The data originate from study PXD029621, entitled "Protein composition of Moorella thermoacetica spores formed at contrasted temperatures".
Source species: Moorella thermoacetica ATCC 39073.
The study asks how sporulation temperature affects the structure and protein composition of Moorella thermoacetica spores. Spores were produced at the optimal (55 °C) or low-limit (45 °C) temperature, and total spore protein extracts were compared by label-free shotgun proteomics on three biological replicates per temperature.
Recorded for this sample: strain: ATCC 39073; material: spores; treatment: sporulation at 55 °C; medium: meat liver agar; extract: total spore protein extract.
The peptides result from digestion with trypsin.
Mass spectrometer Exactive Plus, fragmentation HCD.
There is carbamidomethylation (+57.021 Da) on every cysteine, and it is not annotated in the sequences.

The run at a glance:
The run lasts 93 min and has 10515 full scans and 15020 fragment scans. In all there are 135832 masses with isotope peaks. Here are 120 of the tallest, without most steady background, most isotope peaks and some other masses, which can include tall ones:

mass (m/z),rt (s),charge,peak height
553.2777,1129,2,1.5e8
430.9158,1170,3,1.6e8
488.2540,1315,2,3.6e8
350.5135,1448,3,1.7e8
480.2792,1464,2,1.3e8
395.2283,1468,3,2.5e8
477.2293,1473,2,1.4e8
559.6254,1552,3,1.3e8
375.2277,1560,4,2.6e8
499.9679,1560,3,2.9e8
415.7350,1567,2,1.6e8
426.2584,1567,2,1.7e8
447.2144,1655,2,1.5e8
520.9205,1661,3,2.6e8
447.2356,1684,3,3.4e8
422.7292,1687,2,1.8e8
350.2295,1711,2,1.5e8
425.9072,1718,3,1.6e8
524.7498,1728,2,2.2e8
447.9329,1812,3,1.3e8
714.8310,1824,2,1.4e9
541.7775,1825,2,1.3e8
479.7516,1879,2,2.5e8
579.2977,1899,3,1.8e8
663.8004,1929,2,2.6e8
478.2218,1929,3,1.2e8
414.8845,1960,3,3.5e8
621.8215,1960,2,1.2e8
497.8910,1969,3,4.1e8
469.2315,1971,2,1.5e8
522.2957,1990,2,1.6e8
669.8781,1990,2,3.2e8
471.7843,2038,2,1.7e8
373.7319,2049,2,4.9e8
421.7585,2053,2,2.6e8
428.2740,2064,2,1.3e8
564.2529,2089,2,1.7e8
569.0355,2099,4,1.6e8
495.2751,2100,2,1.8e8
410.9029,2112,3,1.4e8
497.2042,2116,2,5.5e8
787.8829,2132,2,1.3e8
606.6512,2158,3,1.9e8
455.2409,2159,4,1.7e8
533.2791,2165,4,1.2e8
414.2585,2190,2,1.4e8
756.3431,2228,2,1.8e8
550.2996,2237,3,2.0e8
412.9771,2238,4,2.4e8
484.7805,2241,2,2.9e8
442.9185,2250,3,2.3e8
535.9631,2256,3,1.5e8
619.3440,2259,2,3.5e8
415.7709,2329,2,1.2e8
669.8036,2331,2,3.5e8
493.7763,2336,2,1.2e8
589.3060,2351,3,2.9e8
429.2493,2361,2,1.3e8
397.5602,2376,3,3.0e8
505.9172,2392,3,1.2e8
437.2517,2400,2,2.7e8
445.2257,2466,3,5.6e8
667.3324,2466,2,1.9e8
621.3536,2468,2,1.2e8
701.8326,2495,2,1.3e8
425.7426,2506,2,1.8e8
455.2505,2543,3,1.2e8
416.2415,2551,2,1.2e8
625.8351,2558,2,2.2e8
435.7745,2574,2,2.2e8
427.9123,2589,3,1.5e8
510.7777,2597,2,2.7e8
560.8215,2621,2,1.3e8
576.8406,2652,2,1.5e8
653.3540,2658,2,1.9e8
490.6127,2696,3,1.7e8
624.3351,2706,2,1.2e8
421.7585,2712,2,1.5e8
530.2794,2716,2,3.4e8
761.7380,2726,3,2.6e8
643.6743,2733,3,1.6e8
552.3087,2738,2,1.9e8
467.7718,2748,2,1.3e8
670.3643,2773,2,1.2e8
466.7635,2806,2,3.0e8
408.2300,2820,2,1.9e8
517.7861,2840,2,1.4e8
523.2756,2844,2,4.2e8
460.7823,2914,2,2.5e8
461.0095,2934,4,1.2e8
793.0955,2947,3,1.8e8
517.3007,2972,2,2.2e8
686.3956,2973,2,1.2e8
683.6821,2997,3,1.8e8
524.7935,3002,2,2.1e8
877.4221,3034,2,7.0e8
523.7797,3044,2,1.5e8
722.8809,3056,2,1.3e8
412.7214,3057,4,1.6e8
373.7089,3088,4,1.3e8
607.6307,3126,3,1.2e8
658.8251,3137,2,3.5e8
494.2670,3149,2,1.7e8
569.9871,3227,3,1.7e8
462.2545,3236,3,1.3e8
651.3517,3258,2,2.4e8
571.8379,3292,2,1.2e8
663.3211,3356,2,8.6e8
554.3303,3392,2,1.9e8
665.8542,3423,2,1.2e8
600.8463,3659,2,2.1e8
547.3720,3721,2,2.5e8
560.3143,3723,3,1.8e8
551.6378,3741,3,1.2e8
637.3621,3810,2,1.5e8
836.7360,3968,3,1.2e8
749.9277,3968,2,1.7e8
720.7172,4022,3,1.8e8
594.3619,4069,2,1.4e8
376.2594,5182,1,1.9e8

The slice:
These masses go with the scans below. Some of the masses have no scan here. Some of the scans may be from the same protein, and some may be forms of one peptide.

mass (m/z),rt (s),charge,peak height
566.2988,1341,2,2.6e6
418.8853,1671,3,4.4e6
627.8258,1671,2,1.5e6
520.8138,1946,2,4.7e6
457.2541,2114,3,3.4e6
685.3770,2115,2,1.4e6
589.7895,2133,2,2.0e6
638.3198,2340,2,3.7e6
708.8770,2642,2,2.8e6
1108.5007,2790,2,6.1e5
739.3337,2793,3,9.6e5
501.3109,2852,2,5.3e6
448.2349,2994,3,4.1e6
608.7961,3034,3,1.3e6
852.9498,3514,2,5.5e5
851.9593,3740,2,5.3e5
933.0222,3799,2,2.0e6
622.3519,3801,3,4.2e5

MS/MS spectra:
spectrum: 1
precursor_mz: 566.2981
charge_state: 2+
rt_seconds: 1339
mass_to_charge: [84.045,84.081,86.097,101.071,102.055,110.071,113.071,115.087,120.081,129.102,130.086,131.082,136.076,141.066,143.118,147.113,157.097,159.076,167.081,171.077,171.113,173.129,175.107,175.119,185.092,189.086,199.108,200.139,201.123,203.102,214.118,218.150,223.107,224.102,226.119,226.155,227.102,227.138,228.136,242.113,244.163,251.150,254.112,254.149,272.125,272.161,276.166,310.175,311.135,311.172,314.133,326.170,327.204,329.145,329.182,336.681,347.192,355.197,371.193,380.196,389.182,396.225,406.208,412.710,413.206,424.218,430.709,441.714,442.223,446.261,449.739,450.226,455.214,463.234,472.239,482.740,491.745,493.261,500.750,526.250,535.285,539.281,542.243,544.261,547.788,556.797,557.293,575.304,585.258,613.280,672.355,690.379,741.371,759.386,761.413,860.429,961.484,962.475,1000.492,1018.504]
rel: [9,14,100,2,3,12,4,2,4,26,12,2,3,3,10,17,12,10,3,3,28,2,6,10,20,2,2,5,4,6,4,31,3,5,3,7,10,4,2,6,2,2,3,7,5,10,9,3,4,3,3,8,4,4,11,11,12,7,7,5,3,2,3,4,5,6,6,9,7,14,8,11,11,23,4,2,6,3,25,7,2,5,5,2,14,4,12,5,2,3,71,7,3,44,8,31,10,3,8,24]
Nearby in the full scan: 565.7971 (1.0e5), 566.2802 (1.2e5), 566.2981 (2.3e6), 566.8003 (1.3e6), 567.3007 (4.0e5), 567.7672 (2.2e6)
Assignment: LGTTSPEVEAK
Confidence in the match: 99%
Lower-ranked matches: -
From: Transposase (Moth_0681, Q2RKN5)
Peak annotations: 86.097 = imm L/I | 672.355 = y6 | 759.386 = y7 | 860.429 = y8 | 218.150 = y2 | 171.113 = b2 | 129.102 = y1-H2O | 500.750 = y10-H2O 2+ | 1018.504 = y10 | 185.092 = int(SP) | 147.113 = y1 | 84.081 = imm K-NH3 | 446.261 = y4 | 347.192 = y3 | 130.086 = y1-NH3 | 557.293 = b6 | 157.097 = int(SP-CO) | 336.681 = y6 2+ | 455.214 = int(PEVE) | 329.182 = y3-H2O | 159.076 = int(GT) | 272.161 = b3 | 227.102 = int(PE) | 961.484 = y9 | 143.118 = a2 | 84.045 = imm E-H2O | 326.170 = int(PEV) | 1000.492 = y10-H2O | 355.197 = b4-H2O | 526.250 = int(PEVEA) | 254.149 = b3-H2O | 371.193 = y7-H2O 2+ | 175.107 = int(TT-CO) | 203.102 = int(TT) | 539.281 = b6-H2O | 413.206 = int(SPEV) | 380.196 = y7 2+ | 200.139 = y2-H2O | 575.304 = y5 | 201.123 = y2-NH3 | 472.239 = y9-H2O 2+ | 167.081 = int(SP-H2O) | 102.055 = imm E | 741.371 = y7-H2O | 314.133 = int(SPE) | 171.077 = int(TS-H2O) | 141.066 = int(GT-H2O) | 244.163 = a3 | 189.086 = int(TS) | 199.108 = int(PE-CO) | 131.082 = int(GT-CO)

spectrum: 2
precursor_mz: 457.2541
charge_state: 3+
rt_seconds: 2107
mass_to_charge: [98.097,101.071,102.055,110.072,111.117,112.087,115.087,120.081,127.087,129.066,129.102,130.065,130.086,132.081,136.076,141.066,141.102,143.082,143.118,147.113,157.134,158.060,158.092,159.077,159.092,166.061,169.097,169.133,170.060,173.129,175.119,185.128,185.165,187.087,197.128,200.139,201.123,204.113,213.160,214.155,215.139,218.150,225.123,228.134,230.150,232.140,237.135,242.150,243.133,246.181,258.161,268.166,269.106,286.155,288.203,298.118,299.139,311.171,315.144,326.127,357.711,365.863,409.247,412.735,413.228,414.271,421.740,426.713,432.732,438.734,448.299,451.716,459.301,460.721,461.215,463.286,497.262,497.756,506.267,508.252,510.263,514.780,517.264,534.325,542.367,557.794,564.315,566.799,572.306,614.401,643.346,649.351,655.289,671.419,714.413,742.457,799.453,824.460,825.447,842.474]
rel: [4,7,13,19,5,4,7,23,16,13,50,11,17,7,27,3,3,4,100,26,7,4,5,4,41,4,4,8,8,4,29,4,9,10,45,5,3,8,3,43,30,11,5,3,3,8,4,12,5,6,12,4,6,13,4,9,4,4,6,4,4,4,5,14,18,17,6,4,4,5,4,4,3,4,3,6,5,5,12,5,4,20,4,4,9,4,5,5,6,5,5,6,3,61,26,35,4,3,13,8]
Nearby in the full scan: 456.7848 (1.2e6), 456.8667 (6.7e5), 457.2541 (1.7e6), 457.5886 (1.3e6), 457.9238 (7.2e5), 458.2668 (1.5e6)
Assignment: EIVWQGDKPVAK
Confidence in the match: 99%
Lower-ranked matches: -
From: Nucleoside ABC transporter ATP-binding protein (Moth_1952, Q2RH39)
Peak annotations: 129.102 = y1-H2O | 159.092 = imm W | 215.139 = a2 | 147.113 = y1 | 714.413 = y7 | 514.780 = y9 2+ | 413.228 = y8-NH3 2+ | 130.086 = y1-NH3 | 414.271 = y4 | 412.735 = y8-H2O 2+ | 102.055 = a1 | 825.447 = y8-NH3 | 506.267 = y9-NH3 2+ | 218.150 = y2 | 542.367 = y5 | 842.474 = y8 | 101.071 = imm Q | 421.740 = y8 2+ | 225.123 = b2-H2O | 200.139 = y2-H2O | 564.315 = y10 2+ | 243.133 = b2 | 357.711 = y7 2+ | 268.166 = int(PVA) | 824.460 = y8-H2O | 201.123 = y2-NH3

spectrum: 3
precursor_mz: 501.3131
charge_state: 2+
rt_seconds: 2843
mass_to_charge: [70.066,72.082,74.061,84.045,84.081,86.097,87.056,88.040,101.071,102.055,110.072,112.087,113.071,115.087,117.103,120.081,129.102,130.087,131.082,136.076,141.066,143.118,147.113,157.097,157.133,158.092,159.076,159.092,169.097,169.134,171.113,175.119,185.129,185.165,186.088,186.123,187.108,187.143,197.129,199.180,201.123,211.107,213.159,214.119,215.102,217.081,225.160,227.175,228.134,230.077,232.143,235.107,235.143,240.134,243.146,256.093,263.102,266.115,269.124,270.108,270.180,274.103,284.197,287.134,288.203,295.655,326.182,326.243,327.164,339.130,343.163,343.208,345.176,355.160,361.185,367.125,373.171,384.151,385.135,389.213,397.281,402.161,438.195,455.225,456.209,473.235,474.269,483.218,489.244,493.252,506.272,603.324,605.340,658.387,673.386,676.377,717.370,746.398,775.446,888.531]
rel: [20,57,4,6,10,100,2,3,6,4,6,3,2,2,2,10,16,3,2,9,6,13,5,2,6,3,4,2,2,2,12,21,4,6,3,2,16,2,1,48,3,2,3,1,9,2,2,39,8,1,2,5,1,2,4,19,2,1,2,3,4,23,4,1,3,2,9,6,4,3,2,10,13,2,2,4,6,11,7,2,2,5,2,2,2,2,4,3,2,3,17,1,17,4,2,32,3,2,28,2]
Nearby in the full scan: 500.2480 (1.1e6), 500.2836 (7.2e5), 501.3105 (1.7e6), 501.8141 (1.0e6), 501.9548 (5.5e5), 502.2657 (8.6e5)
Assignment: LLVAVYPAR
Confidence in the match: 99%
Lower-ranked matches: -
From: Nucleoside ABC transporter ATP-binding protein (Moth_1952, Q2RH39)
Peak annotations: 86.097 = imm L/I | 72.082 = imm V | 199.180 = a2 | 227.175 = b2 | 676.377 = y6 | 775.446 = y7 | 175.119 = y1 | 70.066 = imm P | 605.340 = y5 | 506.272 = y4 | 143.118 = int(VA-CO) | 171.113 = int(VA) | 343.208 = y3 | 136.076 = imm Y | 326.182 = y3-NH3 | 185.165 = int(LV-CO) | 326.243 = b3 | 284.197 = int(LVA) | 270.180 = int(VAV) | 213.159 = int(LV) | 158.092 = y1-NH3 | 112.087 = imm R-NH3 | 489.244 = y4-NH3 | 397.281 = b4 | 169.097 = int(PA) | 888.531 = y8
Another precursor seems to contribute: QHGAVPVGVGVLVDR, 3+, precursor 501.62. Ions: 389.213 = y3 | 493.252 = b5 | 658.387 = y6 | 746.398 = b8

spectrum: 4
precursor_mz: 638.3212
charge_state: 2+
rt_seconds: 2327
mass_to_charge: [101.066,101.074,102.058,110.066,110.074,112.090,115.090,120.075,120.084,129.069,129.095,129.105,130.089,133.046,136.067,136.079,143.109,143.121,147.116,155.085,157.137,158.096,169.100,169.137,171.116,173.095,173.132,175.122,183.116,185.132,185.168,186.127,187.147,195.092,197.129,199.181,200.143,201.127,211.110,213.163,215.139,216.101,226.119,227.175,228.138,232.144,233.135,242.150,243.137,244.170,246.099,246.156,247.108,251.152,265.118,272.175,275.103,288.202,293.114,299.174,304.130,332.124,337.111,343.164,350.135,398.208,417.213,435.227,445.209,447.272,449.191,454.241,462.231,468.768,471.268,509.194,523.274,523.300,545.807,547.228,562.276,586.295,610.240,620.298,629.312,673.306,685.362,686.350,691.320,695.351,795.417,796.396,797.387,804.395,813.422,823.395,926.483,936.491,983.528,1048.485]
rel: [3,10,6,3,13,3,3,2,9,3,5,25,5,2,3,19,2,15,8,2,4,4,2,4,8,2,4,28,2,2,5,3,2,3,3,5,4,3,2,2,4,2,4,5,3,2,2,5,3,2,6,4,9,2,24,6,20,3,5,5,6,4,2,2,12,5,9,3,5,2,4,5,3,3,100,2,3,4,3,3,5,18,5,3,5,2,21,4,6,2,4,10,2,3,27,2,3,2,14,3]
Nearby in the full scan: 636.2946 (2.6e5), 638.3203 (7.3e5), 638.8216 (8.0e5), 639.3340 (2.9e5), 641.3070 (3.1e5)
Assignment: EYGLQVDPQAR
Confidence in the match: 99%
Lower-ranked matches: -
From: Nucleoside ABC transporter ATP-binding protein (Moth_1952, Q2RH39)
Peak annotations: 471.268 = y4 | 813.422 = y7 | 265.118 = a2 | 685.362 = y6 | 275.103 = b2-H2O | 586.295 = y5 | 983.528 = y9 | 350.135 = b3 | 796.396 = y7-NH3 | 454.241 = y4-NH3 | 445.209 = b4-H2O | 398.208 = y7-H2O 2+ | 242.150 = int(LQ) | 293.114 = b2 | 299.174 = int(GLQ) | 629.312 = parent-H2O 2+ | 795.417 = y7-H2O | 246.156 = y2 | 332.124 = b3-H2O | 226.119 = int(PQ) | 343.164 = int(QVD)

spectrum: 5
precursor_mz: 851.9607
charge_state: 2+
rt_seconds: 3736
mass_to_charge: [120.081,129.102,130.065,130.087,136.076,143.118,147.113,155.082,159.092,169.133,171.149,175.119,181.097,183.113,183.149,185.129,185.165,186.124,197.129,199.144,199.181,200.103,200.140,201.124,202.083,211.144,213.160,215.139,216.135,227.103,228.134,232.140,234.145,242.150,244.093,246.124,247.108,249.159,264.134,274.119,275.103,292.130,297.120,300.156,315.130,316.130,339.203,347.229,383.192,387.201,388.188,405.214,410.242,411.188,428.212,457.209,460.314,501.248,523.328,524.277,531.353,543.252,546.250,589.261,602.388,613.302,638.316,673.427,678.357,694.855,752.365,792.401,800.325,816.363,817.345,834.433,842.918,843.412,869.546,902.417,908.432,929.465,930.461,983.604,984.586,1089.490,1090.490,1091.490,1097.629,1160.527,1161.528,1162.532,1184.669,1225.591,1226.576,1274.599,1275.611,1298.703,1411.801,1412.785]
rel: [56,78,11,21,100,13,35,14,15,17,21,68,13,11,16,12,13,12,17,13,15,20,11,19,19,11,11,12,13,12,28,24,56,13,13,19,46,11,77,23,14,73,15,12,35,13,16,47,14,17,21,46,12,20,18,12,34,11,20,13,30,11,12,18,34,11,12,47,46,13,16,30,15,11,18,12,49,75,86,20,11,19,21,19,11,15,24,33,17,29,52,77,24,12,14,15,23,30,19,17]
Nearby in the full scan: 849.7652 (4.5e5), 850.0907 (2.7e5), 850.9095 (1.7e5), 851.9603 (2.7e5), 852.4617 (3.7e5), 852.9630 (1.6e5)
Assignment: QYLNSNNPVAAALLSK
Confidence in the match: 99%
Lower-ranked matches: -
From: Transposase (Moth_0681, Q2RKN5)
Peak annotations: 136.076 = imm Y | 869.546 = y9 | 129.102 = y1-H2O | 264.134 = a2 | 292.130 = b2 | 234.145 = y2 | 347.229 = y3 | 673.427 = y7 | 405.214 = b3 | 147.113 = y1 | 602.388 = y6 | 460.314 = y4 | 531.353 = y5 | 1298.703 = y13 | 1184.669 = y12 | 274.119 = b2-H2O | 130.087 = y1-NH3 | 388.188 = b3-NH3 | 523.328 = int(PVAAAL) | 1411.801 = y14 | 589.261 = b5-NH3 | 817.345 = b7-NH3 | 1097.629 = y11 | 387.201 = b3-H2O | 339.203 = int(PVAA) | 1226.576 = b12-NH3 | 275.103 = b2-NH3 | 242.150 = int(VAA) | 216.135 = y2-H2O | 410.242 = int(PVAAA) | 1225.591 = b12-H2O | 501.248 = b4-H2O | 816.363 = b7-H2O

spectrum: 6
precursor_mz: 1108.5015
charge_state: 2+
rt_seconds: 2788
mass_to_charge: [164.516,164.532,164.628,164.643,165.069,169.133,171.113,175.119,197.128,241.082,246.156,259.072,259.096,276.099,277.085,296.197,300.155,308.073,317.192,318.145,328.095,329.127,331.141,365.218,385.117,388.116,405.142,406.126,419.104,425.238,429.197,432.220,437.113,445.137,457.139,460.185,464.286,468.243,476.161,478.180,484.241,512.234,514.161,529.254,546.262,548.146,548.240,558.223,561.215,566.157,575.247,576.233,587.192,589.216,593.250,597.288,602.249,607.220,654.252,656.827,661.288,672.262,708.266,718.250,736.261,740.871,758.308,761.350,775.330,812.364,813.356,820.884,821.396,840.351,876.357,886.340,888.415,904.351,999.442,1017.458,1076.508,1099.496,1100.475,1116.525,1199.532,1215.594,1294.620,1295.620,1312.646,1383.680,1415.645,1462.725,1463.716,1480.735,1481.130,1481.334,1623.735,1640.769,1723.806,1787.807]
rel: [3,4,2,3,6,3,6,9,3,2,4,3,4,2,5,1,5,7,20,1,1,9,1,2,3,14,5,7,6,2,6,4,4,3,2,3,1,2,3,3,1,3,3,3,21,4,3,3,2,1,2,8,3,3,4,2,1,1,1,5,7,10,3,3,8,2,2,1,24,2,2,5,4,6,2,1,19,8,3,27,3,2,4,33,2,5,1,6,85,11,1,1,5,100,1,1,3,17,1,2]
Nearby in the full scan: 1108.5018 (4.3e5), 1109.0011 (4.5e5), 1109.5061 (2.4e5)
Assignment: GLEEM(+15.99)CPAPVVEINDNDAAR
Confidence in the match: 99%
Lower-ranked matches: -
From: NADP(+)-dependent formate dehydrogenase subunit alpha (fdhA, P77908)
Peak annotations: 1480.735 = y14 | 1312.646 = y12 | 1116.525 = y10 | 1017.458 = y9 | 775.330 = y7 | 546.262 = y5 | 317.192 = y3 | 888.415 = y8 | 1640.769 = y15 | 388.116 = int(EEM(+15.99)-H2O) | 1383.680 = y13 | 672.262 = b6-CH4SO | 329.127 = int(CPA) | 175.119 = y1 | 736.261 = b6 | 576.233 = b5 | 904.351 = b8 | 308.073 = int(M(+15.99)C) | 661.288 = y6 | 406.126 = int(EEM(+15.99)) | 419.104 = int(EM(+15.99)C-H2O) | 429.197 = b4 | 840.351 = b8-CH4SO | 171.113 = b2 | 1295.620 = y12-NH3 | 656.827 = y12 2+ | 1463.716 = y14-NH3 | 277.085 = int(EM(+15.99)) | 300.155 = b3 | 820.884 = y15 2+ | 1215.594 = y11 | 432.220 = y4 | 1100.475 = b10 | 437.113 = int(EM(+15.99)C) | 246.156 = y2 | 476.161 = int(M(+15.99)CPA) | 999.442 = y9-H2O | 512.234 = b5-CH4SO | 197.128 = int(PV) | 169.133 = int(PV-CO) | 718.250 = b6-H2O | 548.240 = a5 | 558.223 = b5-H2O | 259.072 = int(EM(+15.99)-H2O) | 1623.735 = y15-NH3 | 708.266 = a6 | 740.871 = y14 2+ | 758.308 = y7-NH3 | 876.357 = a8 | 1199.532 = b11 | 1787.807 = y16 | 365.218 = int(PAPV) | 1099.496 = parent-H2O 2+ | 425.238 = int(PVVE) | 464.286 = int(PAPVV) | 566.157 = int(EEM(+15.99)C) | 886.340 = b8-H2O | 1462.725 = y14-H2O | 296.197 = int(PVV) | 1723.806 = y16-CH4SO

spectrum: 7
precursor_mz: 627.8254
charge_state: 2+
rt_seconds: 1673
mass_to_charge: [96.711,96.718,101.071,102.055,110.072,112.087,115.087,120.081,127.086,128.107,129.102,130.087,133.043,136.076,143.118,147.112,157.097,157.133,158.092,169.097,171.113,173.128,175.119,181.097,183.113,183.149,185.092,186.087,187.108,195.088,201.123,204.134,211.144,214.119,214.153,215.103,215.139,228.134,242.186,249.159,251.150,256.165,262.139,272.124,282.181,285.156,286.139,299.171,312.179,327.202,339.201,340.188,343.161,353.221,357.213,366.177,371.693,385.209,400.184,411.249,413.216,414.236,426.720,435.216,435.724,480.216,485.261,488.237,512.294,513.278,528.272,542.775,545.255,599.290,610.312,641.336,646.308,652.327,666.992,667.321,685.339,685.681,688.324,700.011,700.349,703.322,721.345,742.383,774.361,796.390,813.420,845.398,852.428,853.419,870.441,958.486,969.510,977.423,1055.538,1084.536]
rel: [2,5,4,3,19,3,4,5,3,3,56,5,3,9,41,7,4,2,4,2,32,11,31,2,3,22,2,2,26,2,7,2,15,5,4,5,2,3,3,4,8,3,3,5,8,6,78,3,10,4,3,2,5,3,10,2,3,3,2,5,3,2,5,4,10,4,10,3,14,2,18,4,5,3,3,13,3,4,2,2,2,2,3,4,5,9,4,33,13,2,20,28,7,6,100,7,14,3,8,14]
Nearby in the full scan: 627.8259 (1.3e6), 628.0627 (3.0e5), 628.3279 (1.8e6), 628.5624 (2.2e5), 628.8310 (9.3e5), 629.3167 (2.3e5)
Assignment: GLDVGATETVHR
Confidence in the match: 99%
Lower-ranked matches: -
From: Nucleoside ABC transporter ATP-binding protein (Moth_1952, Q2RH39)
Peak annotations: 870.441 = y8 | 286.139 = b3 | 129.102 = int(VG-CO) | 143.118 = a2 | 742.383 = y6 | 171.113 = b2 | 175.119 = y1 | 187.108 = int(DV-CO) | 813.420 = y7 | 110.072 = imm H | 1084.536 = y10 | 969.510 = y9 | 512.294 = y4 | 641.336 = y5 | 357.213 = a4 | 485.261 = y9 2+ | 312.179 = y2 | 435.724 = y8 2+ | 852.428 = y8-H2O | 853.419 = y8-NH3 | 343.161 = int(DVGA) | 272.124 = int(DVG) | 426.720 = y8-H2O 2+ | 411.249 = y3 | 215.103 = int(DV) | 158.092 = y1-NH3 | 542.775 = y10 2+ | 157.097 = int(VG) | 371.693 = y6 2+ | 112.087 = imm R-NH3 | 385.209 = b4 | 228.134 = int(VGA) | 102.055 = imm E | 796.390 = y7-NH3
Another precursor seems to contribute: VTPLAAGTGPEDK, 2+, precursor 628.33. Ions: 147.112 = y1 | 201.123 = b2 | 262.139 = y2 | 488.237 = y4 | 545.255 = y5 | 646.308 = y6 | 703.322 = y7 | 774.361 = y8 | 845.398 = y9 | 958.486 = y10 | 1055.538 = y11

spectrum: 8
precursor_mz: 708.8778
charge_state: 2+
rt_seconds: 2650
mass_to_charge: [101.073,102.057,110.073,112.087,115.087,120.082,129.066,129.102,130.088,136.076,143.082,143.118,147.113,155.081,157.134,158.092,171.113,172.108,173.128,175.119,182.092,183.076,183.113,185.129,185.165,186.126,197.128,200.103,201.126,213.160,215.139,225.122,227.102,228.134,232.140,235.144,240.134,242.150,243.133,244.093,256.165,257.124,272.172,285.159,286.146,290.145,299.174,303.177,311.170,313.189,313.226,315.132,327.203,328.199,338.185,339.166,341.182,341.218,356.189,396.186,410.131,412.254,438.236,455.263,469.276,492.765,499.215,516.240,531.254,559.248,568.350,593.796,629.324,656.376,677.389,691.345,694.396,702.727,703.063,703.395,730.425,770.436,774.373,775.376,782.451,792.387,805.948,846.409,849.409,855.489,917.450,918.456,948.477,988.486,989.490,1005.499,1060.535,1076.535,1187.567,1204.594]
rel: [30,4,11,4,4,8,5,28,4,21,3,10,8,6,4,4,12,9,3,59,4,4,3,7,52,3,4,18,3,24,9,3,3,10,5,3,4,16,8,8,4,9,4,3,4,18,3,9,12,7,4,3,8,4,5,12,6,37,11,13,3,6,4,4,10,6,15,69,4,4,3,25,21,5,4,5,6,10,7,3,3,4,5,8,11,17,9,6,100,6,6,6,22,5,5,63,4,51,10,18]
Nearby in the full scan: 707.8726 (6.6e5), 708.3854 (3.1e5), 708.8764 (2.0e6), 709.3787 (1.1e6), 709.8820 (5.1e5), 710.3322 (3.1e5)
Assignment: VIQAGVGYIPEDR
Confidence in the match: 99%
Lower-ranked matches: -
From: Nucleoside ABC transporter ATP-binding protein (Moth_1952, Q2RH39)
Peak annotations: 849.409 = y7 | 516.240 = y4 | 1005.499 = y9 | 175.119 = y1 | 185.165 = a2 | 1076.535 = y10 | 341.218 = b3 | 593.796 = y11-H2O 2+ | 213.160 = b2 | 948.477 = y8 | 629.324 = y5 | 136.076 = imm Y | 200.103 = int(QA) | 290.145 = y2 | 1204.594 = y11 | 792.387 = y6 | 242.150 = int(IQ) | 499.215 = y4-NH3 | 356.189 = int(QAGV) | 228.134 = int(AGV) | 469.276 = b5 | 1187.567 = y11-NH3 | 172.108 = int(QA-CO) | 257.124 = int(QAG) | 313.189 = int(IQA) | 412.254 = b4 | 774.373 = y6-H2O | 129.066 = int(AG) | 112.087 = imm R-NH3 | 158.092 = y1-NH3 | 313.226 = a3 | 568.350 = b6 | 227.102 = int(PE)

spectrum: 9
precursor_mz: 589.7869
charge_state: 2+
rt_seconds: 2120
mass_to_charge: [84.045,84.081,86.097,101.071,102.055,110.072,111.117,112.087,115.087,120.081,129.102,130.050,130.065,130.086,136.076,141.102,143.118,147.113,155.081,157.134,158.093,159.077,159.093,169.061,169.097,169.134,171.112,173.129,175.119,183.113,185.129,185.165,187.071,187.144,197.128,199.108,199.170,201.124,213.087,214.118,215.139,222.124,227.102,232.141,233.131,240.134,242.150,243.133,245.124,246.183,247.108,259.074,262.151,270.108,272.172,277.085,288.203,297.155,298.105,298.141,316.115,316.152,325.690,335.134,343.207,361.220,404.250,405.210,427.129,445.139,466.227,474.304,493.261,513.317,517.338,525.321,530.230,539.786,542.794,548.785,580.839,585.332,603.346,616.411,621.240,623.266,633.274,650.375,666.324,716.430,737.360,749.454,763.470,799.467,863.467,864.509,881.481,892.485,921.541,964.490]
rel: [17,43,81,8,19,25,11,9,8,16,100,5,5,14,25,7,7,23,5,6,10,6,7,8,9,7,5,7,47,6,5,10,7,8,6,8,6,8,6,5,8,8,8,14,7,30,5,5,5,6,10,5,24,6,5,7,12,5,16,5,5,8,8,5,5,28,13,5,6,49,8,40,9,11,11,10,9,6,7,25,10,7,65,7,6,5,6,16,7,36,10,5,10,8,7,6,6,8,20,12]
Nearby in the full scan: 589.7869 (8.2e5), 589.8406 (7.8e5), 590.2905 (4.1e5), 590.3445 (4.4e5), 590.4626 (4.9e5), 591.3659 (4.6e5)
Assignment: EGEM(+15.99)IEIVSR
Confidence in the match: 99%
Lower-ranked matches: -
From: NADP(+)-dependent formate dehydrogenase subunit alpha (fdhA, P77908)
Peak annotations: 86.097 = imm L/I | 603.346 = y5 | 445.139 = b4-H2O | 175.119 = y1 | 474.304 = y4 | 716.430 = y6 | 361.220 = y3 | 262.151 = y2 | 102.055 = a1 | 84.045 = imm E-H2O | 298.105 = b3-H2O | 158.093 = y1-NH3 | 112.087 = imm R-NH3 | 169.061 = b2-H2O | 799.467 = y7-CH4SO | 585.332 = y5-H2O | 187.071 = b2 | 863.467 = y7 | 159.077 = a2 | 343.207 = y3-H2O | 316.115 = b3 | 245.124 = y2-NH3

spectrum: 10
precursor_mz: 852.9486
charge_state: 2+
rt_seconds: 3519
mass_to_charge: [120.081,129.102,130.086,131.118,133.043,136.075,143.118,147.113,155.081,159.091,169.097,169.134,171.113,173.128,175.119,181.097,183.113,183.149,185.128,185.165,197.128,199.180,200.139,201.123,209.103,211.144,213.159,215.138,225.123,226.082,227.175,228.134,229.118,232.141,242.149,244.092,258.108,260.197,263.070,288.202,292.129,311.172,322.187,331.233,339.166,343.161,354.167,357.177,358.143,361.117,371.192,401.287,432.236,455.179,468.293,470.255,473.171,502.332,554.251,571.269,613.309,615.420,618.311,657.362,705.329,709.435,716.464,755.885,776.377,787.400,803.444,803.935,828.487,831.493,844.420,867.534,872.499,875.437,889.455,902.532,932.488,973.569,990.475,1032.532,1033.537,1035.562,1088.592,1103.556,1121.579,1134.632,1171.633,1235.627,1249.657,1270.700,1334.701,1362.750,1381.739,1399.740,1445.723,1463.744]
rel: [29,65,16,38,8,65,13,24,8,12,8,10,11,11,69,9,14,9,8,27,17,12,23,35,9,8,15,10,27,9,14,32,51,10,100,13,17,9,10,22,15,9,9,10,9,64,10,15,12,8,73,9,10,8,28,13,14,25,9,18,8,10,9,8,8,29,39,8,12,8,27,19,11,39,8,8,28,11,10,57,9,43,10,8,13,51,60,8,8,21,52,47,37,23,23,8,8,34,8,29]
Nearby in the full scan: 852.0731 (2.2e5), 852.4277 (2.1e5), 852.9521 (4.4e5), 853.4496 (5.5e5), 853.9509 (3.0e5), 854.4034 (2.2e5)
Assignment: LQEVM(+15.99)DAADTITILR
Confidence in the match: 99%
Lower-ranked matches: -
From: Nucleoside ABC transporter ATP-binding protein (Moth_1952, Q2RH39)
Peak annotations: 242.149 = b2 | 371.192 = b3 | 175.119 = y1 | 1088.592 = y10 | 902.532 = y8 | 1171.633 = y11-CH4SO | 1235.627 = y11 | 973.569 = y9 | 716.464 = y6 | 831.493 = y7 | 1399.740 = y13-CH4SO | 1463.744 = y13 | 225.123 = b2-NH3 | 502.332 = y4 | 1334.701 = y12 | 1270.700 = y12-CH4SO | 288.202 = y2 | 258.108 = int(DAA) | 357.177 = int(QEV) | 470.255 = b4 | 615.420 = y5 | 354.167 = b3-NH3 | 339.166 = int(QEV-H2O) | 401.287 = y3 | 618.311 = y11 2+ | 1445.723 = y13-H2O | 787.400 = y14-H2O 2+ | 844.420 = parent-NH3 2+

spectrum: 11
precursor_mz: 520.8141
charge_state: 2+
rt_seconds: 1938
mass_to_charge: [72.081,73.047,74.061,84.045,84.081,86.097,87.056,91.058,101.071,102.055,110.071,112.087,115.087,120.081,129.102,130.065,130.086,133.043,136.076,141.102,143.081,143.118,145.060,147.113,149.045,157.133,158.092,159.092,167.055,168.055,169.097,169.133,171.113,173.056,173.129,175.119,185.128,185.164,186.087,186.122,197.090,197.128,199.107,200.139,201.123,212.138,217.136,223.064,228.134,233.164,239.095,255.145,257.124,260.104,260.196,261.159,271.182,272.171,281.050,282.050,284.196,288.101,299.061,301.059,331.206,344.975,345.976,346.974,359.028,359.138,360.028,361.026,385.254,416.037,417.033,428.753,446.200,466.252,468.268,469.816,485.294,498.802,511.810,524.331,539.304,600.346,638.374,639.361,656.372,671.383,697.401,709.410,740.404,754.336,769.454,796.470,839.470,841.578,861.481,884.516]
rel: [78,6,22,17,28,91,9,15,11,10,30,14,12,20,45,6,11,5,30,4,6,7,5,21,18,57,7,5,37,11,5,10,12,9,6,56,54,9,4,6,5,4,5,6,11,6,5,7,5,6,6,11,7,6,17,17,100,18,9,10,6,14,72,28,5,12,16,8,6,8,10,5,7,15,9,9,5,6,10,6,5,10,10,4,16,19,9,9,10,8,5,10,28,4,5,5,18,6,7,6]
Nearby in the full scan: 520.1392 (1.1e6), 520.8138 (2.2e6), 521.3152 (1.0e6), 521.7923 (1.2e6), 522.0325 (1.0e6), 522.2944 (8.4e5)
Assignment: ALVTDRIPR
Confidence in the match: 99%
Lower-ranked matches: -
From: NADP(+)-dependent formate dehydrogenase subunit alpha (fdhA, P77908)
Peak annotations: 271.182 = y4 2+ | 86.097 = imm L/I | 72.081 = imm V | 157.133 = a2 | 175.119 = y1 | 185.128 = b2 | 740.404 = y6-NH3 | 74.061 = imm T | 272.171 = y2 | 839.470 = y7-NH3 | 112.087 = imm R-NH3 | 255.145 = y2-NH3 | 656.372 = b6 | 511.810 = parent-H2O 2+ | 428.753 = y7 2+ | 639.361 = y5-NH3 | 158.092 = y1-NH3 | 385.254 = y3 | 284.196 = b3 | 769.454 = b7 | 485.294 = y8 2+ | 524.331 = y4-NH3

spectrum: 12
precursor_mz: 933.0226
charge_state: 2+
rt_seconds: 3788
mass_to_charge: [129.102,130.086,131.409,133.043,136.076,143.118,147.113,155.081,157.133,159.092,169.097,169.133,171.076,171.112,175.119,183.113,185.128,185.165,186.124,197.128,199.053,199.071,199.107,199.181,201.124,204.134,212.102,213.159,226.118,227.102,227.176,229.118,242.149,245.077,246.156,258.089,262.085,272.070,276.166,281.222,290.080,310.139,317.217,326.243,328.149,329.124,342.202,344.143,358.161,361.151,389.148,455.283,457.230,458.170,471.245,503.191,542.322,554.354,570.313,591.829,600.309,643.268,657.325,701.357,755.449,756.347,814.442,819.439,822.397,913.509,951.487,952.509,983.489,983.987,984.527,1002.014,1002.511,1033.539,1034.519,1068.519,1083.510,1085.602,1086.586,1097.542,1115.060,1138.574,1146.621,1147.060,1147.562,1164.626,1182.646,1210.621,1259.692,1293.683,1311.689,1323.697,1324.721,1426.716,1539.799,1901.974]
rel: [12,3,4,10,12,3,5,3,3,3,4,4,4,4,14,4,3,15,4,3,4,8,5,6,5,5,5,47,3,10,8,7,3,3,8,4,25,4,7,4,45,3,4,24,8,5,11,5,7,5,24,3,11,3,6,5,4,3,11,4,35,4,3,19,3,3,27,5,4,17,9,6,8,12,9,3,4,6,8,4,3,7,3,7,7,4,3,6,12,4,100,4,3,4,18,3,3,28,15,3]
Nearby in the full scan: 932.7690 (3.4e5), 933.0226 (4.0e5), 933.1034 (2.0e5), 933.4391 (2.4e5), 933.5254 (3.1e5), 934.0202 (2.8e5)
Assignment: VLILDEPTAVLTPQEAR
Confidence in the match: 99%
Lower-ranked matches: -
From: Nucleoside ABC transporter ATP-binding protein (Moth_1952, Q2RH39)
Peak annotations: 1182.646 = y11 | 213.159 = b2 | 600.309 = y5 | 1426.716 = y13 | 814.442 = y7 | 326.243 = b3 | 701.357 = y6 | 1311.689 = y12 | 913.509 = y8 | 185.165 = a2 | 1539.799 = y14 | 175.119 = y1 | 342.202 = int(ILD) | 227.102 = int(EP) | 328.149 = int(EPT) | 246.156 = y2 | 227.176 = int(LI) | 358.161 = int(LDE) | 229.118 = int(LD) | 1085.602 = y10 | 471.245 = int(ILDE) | 199.181 = int(LI-CO) | 199.107 = int(PT) | 201.124 = int(LD-CO) | 1293.683 = y12-H2O | 591.829 = y11 2+ | 171.112 = int(AV) | 1164.626 = y11-H2O | 310.139 = int(EPT-H2O) | 554.354 = b5 | 143.118 = int(AV-CO) | 226.118 = int(PQ) | 245.077 = int(DE) | 455.283 = int(LILD)

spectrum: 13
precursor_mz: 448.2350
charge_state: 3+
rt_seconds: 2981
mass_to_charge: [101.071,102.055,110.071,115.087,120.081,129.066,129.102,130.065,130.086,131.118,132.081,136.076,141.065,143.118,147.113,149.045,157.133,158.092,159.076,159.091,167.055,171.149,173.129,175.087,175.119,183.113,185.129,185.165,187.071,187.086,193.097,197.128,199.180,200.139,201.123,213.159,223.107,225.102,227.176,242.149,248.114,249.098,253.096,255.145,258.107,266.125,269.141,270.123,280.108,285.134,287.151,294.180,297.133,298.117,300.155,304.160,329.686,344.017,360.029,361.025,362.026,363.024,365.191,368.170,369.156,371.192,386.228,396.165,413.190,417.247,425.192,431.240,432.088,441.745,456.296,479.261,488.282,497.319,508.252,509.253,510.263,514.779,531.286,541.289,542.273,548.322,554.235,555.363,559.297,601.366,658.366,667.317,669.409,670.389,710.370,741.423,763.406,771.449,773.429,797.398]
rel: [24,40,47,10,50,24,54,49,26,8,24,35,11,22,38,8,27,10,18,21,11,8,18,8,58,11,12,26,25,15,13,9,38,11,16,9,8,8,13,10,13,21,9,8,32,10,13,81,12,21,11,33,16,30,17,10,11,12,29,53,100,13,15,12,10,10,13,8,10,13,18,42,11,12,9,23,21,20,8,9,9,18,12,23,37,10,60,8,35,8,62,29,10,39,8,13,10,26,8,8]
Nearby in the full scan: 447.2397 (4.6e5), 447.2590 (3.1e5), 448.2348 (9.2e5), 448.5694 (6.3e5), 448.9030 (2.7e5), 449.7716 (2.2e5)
Assignment: QWAGELVQHFK
Confidence in the match: 99%
Lower-ranked matches: -
From: Nucleoside ABC transporter ATP-binding protein (Moth_1952, Q2RH39)
Peak annotations: 658.366 = y5 | 554.235 = b5-H2O | 129.102 = y1-H2O | 120.081 = imm F | 110.071 = imm H | 431.240 = y3 | 102.055 = imm E | 147.113 = y1 | 542.273 = y4-NH3 | 559.297 = y4 | 294.180 = y2 | 258.107 = int(AGE) | 298.117 = b2-NH3 | 667.317 = b6-H2O | 130.086 = y1-NH3 | 771.449 = y6 | 101.071 = a1 | 479.261 = y8 2+ | 541.289 = y4-H2O | 159.091 = imm W | 514.779 = y9 2+ | 425.192 = b4-H2O | 300.155 = int(GEL) | 297.133 = b2-H2O | 365.191 = int(VQH) | 386.228 = y6 2+ | 368.170 = b3-H2O | 441.745 = y7-H2O 2+ | 329.686 = y5 2+ | 287.151 = a2 | 371.192 = int(AGEL) | 413.190 = int(QHF) | 369.156 = b3-NH3

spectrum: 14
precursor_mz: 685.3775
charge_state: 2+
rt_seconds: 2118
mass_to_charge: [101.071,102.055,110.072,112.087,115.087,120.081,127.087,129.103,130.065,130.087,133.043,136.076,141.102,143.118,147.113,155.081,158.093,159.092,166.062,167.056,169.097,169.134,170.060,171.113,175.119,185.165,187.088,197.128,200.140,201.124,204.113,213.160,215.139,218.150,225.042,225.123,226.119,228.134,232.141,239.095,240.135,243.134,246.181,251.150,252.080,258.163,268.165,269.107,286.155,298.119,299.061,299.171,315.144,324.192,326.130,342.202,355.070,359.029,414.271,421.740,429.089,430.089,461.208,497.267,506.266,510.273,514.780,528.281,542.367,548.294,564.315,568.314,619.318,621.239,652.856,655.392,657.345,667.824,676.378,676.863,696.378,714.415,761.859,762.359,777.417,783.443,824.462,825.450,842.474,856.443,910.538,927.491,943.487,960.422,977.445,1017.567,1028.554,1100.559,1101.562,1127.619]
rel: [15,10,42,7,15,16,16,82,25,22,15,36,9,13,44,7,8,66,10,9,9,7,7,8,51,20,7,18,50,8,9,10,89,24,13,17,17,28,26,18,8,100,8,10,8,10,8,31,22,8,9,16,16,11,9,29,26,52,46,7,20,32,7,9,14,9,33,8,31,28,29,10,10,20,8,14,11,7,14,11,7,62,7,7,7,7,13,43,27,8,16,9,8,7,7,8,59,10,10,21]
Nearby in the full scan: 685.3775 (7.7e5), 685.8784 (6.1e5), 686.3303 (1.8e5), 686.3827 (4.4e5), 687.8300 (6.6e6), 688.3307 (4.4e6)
Same neutral mass as scan 2, in a different charge state and at about the same time. Recurring here: that scan's y2, y4, y5, y7, y8, y8 2+, y9 2+ and y10 2+.
Assignment: EIVWQGDKPVAK
Confidence in the match: 99%
Lower-ranked matches: -
From: Nucleoside ABC transporter ATP-binding protein (Moth_1952, Q2RH39)
Peak annotations: 243.134 = b2 | 215.139 = a2 | 129.103 = y1-H2O | 159.092 = imm W | 714.415 = y7 | 1028.554 = y9 | 200.140 = y2-H2O | 414.271 = y4 | 147.113 = y1 | 825.450 = y8-NH3 | 514.780 = y9 2+ | 542.367 = y5 | 342.202 = b3 | 564.315 = y10 2+ | 842.474 = y8 | 218.150 = y2 | 286.155 = int(VW) | 130.087 = y1-NH3 | 1127.619 = y10 | 185.165 = int(IV-CO) | 197.128 = int(PV) | 225.123 = b2-H2O | 315.144 = int(WQ) | 101.071 = imm Q | 506.266 = y9-NH3 2+ | 676.378 = parent-H2O 2+ | 824.462 = y8-H2O | 143.118 = int(VA-CO) | 676.863 = parent-NH3 2+ | 324.192 = b3-H2O | 102.055 = a1 | 213.160 = int(IV) | 510.273 = b4-H2O | 268.165 = int(PVA) | 201.124 = y2-NH3 | 528.281 = b4 | 171.113 = int(VA) | 421.740 = y8 2+ | 169.134 = int(PV-CO)

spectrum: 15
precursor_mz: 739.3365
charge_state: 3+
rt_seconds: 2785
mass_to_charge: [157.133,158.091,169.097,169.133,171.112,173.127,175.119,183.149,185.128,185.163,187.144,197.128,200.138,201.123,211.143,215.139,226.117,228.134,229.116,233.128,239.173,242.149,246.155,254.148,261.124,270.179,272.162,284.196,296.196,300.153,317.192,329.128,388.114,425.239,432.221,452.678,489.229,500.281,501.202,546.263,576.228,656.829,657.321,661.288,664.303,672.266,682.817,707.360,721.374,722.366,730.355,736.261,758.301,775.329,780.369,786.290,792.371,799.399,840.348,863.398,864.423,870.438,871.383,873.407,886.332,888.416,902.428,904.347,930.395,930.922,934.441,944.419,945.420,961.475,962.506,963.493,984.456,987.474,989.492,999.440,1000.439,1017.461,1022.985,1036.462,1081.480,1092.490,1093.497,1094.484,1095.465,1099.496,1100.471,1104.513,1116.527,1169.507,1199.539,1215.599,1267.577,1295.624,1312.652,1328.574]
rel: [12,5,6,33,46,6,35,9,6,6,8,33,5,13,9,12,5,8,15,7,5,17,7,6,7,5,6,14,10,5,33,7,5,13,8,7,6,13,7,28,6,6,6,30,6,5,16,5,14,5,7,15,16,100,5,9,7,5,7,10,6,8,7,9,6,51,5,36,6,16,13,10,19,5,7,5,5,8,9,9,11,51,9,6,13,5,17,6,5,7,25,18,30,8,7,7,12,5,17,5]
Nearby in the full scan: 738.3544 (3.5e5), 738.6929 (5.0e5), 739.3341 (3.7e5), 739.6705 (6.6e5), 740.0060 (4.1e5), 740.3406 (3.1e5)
Same neutral mass as scan 6, in a different charge state and at about the same time. The peaks in common include scan 6's y6, y7, y8, y9, y10, y11, y12 and y12 2+.
Assignment: GLEEM(+15.99)CPAPVVEINDNDAAR
Confidence in the match: 99%
Lower-ranked matches: -
From: NADP(+)-dependent formate dehydrogenase subunit alpha (fdhA, P77908)
Peak annotations: 775.329 = y7 | 1017.461 = y9 | 888.416 = y8 | 171.112 = b2 | 904.347 = b8 | 175.119 = y1 | 169.133 = int(PV-CO) | 317.192 = y3 | 197.128 = int(PV) | 1116.527 = y10 | 661.288 = y6 | 546.263 = y5 | 1100.471 = b10 | 1312.652 = y12 | 758.301 = y7-NH3 | 736.261 = b6 | 229.116 = int(VE) | 425.239 = int(PVVE) | 201.123 = int(VE-CO) | 1000.439 = y9-NH3 | 296.196 = int(PVV) | 999.440 = y9-H2O | 432.221 = y4 | 228.134 = int(IN) | 329.128 = int(CPA) | 1199.539 = b11 | 246.155 = y2 | 871.383 = y8-NH3 | 1099.496 = y10-NH3 | 1215.599 = y11 | 840.348 = b8-CH4SO | 576.228 = b5 | 656.829 = y12 2+ | 169.097 = int(PA) | 886.332 = b8-H2O | 272.162 = a3 | 158.091 = y1-NH3 | 672.266 = b6-CH4SO | 300.153 = b3 | 1328.574 = b12 | 200.138 = int(IN-CO) | 1295.624 = y12-NH3

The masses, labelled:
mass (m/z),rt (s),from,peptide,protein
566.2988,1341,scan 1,LGTTSPEVEAK,Transposase (Q2RKN5)
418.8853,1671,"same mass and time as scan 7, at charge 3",GLDVGATETVHR,Nucleoside ABC transporter ATP-binding protein (Q2RH39)
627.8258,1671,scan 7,GLDVGATETVHR,Nucleoside ABC transporter ATP-binding protein (Q2RH39)
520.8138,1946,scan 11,ALVTDRIPR,fdhA
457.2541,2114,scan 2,EIVWQGDKPVAK,Nucleoside ABC transporter ATP-binding protein (Q2RH39)
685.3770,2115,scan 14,EIVWQGDKPVAK,Nucleoside ABC transporter ATP-binding protein (Q2RH39)
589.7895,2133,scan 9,EGEM(+15.99)IEIVSR,fdhA
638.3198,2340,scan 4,EYGLQVDPQAR,Nucleoside ABC transporter ATP-binding protein (Q2RH39)
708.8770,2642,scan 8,VIQAGVGYIPEDR,Nucleoside ABC transporter ATP-binding protein (Q2RH39)
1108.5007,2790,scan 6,GLEEM(+15.99)CPAPVVEINDNDAAR,fdhA
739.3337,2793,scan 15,GLEEM(+15.99)CPAPVVEINDNDAAR,fdhA
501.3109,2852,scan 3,LLVAVYPAR,Nucleoside ABC transporter ATP-binding protein (Q2RH39)
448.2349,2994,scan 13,QWAGELVQHFK,Nucleoside ABC transporter ATP-binding protein (Q2RH39)
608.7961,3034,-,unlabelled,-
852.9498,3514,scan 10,LQEVM(+15.99)DAADTITILR,Nucleoside ABC transporter ATP-binding protein (Q2RH39)
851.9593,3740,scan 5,QYLNSNNPVAAALLSK,Transposase (Q2RKN5)
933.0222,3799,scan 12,VLILDEPTAVLTPQEAR,Nucleoside ABC transporter ATP-binding protein (Q2RH39)
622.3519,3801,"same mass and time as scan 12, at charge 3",VLILDEPTAVLTPQEAR,Nucleoside ABC transporter ATP-binding protein (Q2RH39)

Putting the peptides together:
- Scans 1 and 5: 2 peptides of Transposase (Moth_0681, Q2RKN5). These scans cover residues 148-163 and 261-271 of its 304 residues.
- Scans 2, 3, 4, 7, 8, 10, 12, 13 and 14: 8 peptides of Nucleoside ABC transporter ATP-binding protein (Moth_1952, Q2RH39). These scans cover residues 126-136, 160-176, 199-213, 239-250, 328-340, 377-387 and 420-440 of its 505 residues.
- Scans 6, 9, 11 and 15: 3 peptides of NADP(+)-dependent formate dehydrogenase subunit alpha (fdhA, P77908). These scans cover residues 809-828, 833-842 and 850-858 of its 893 residues.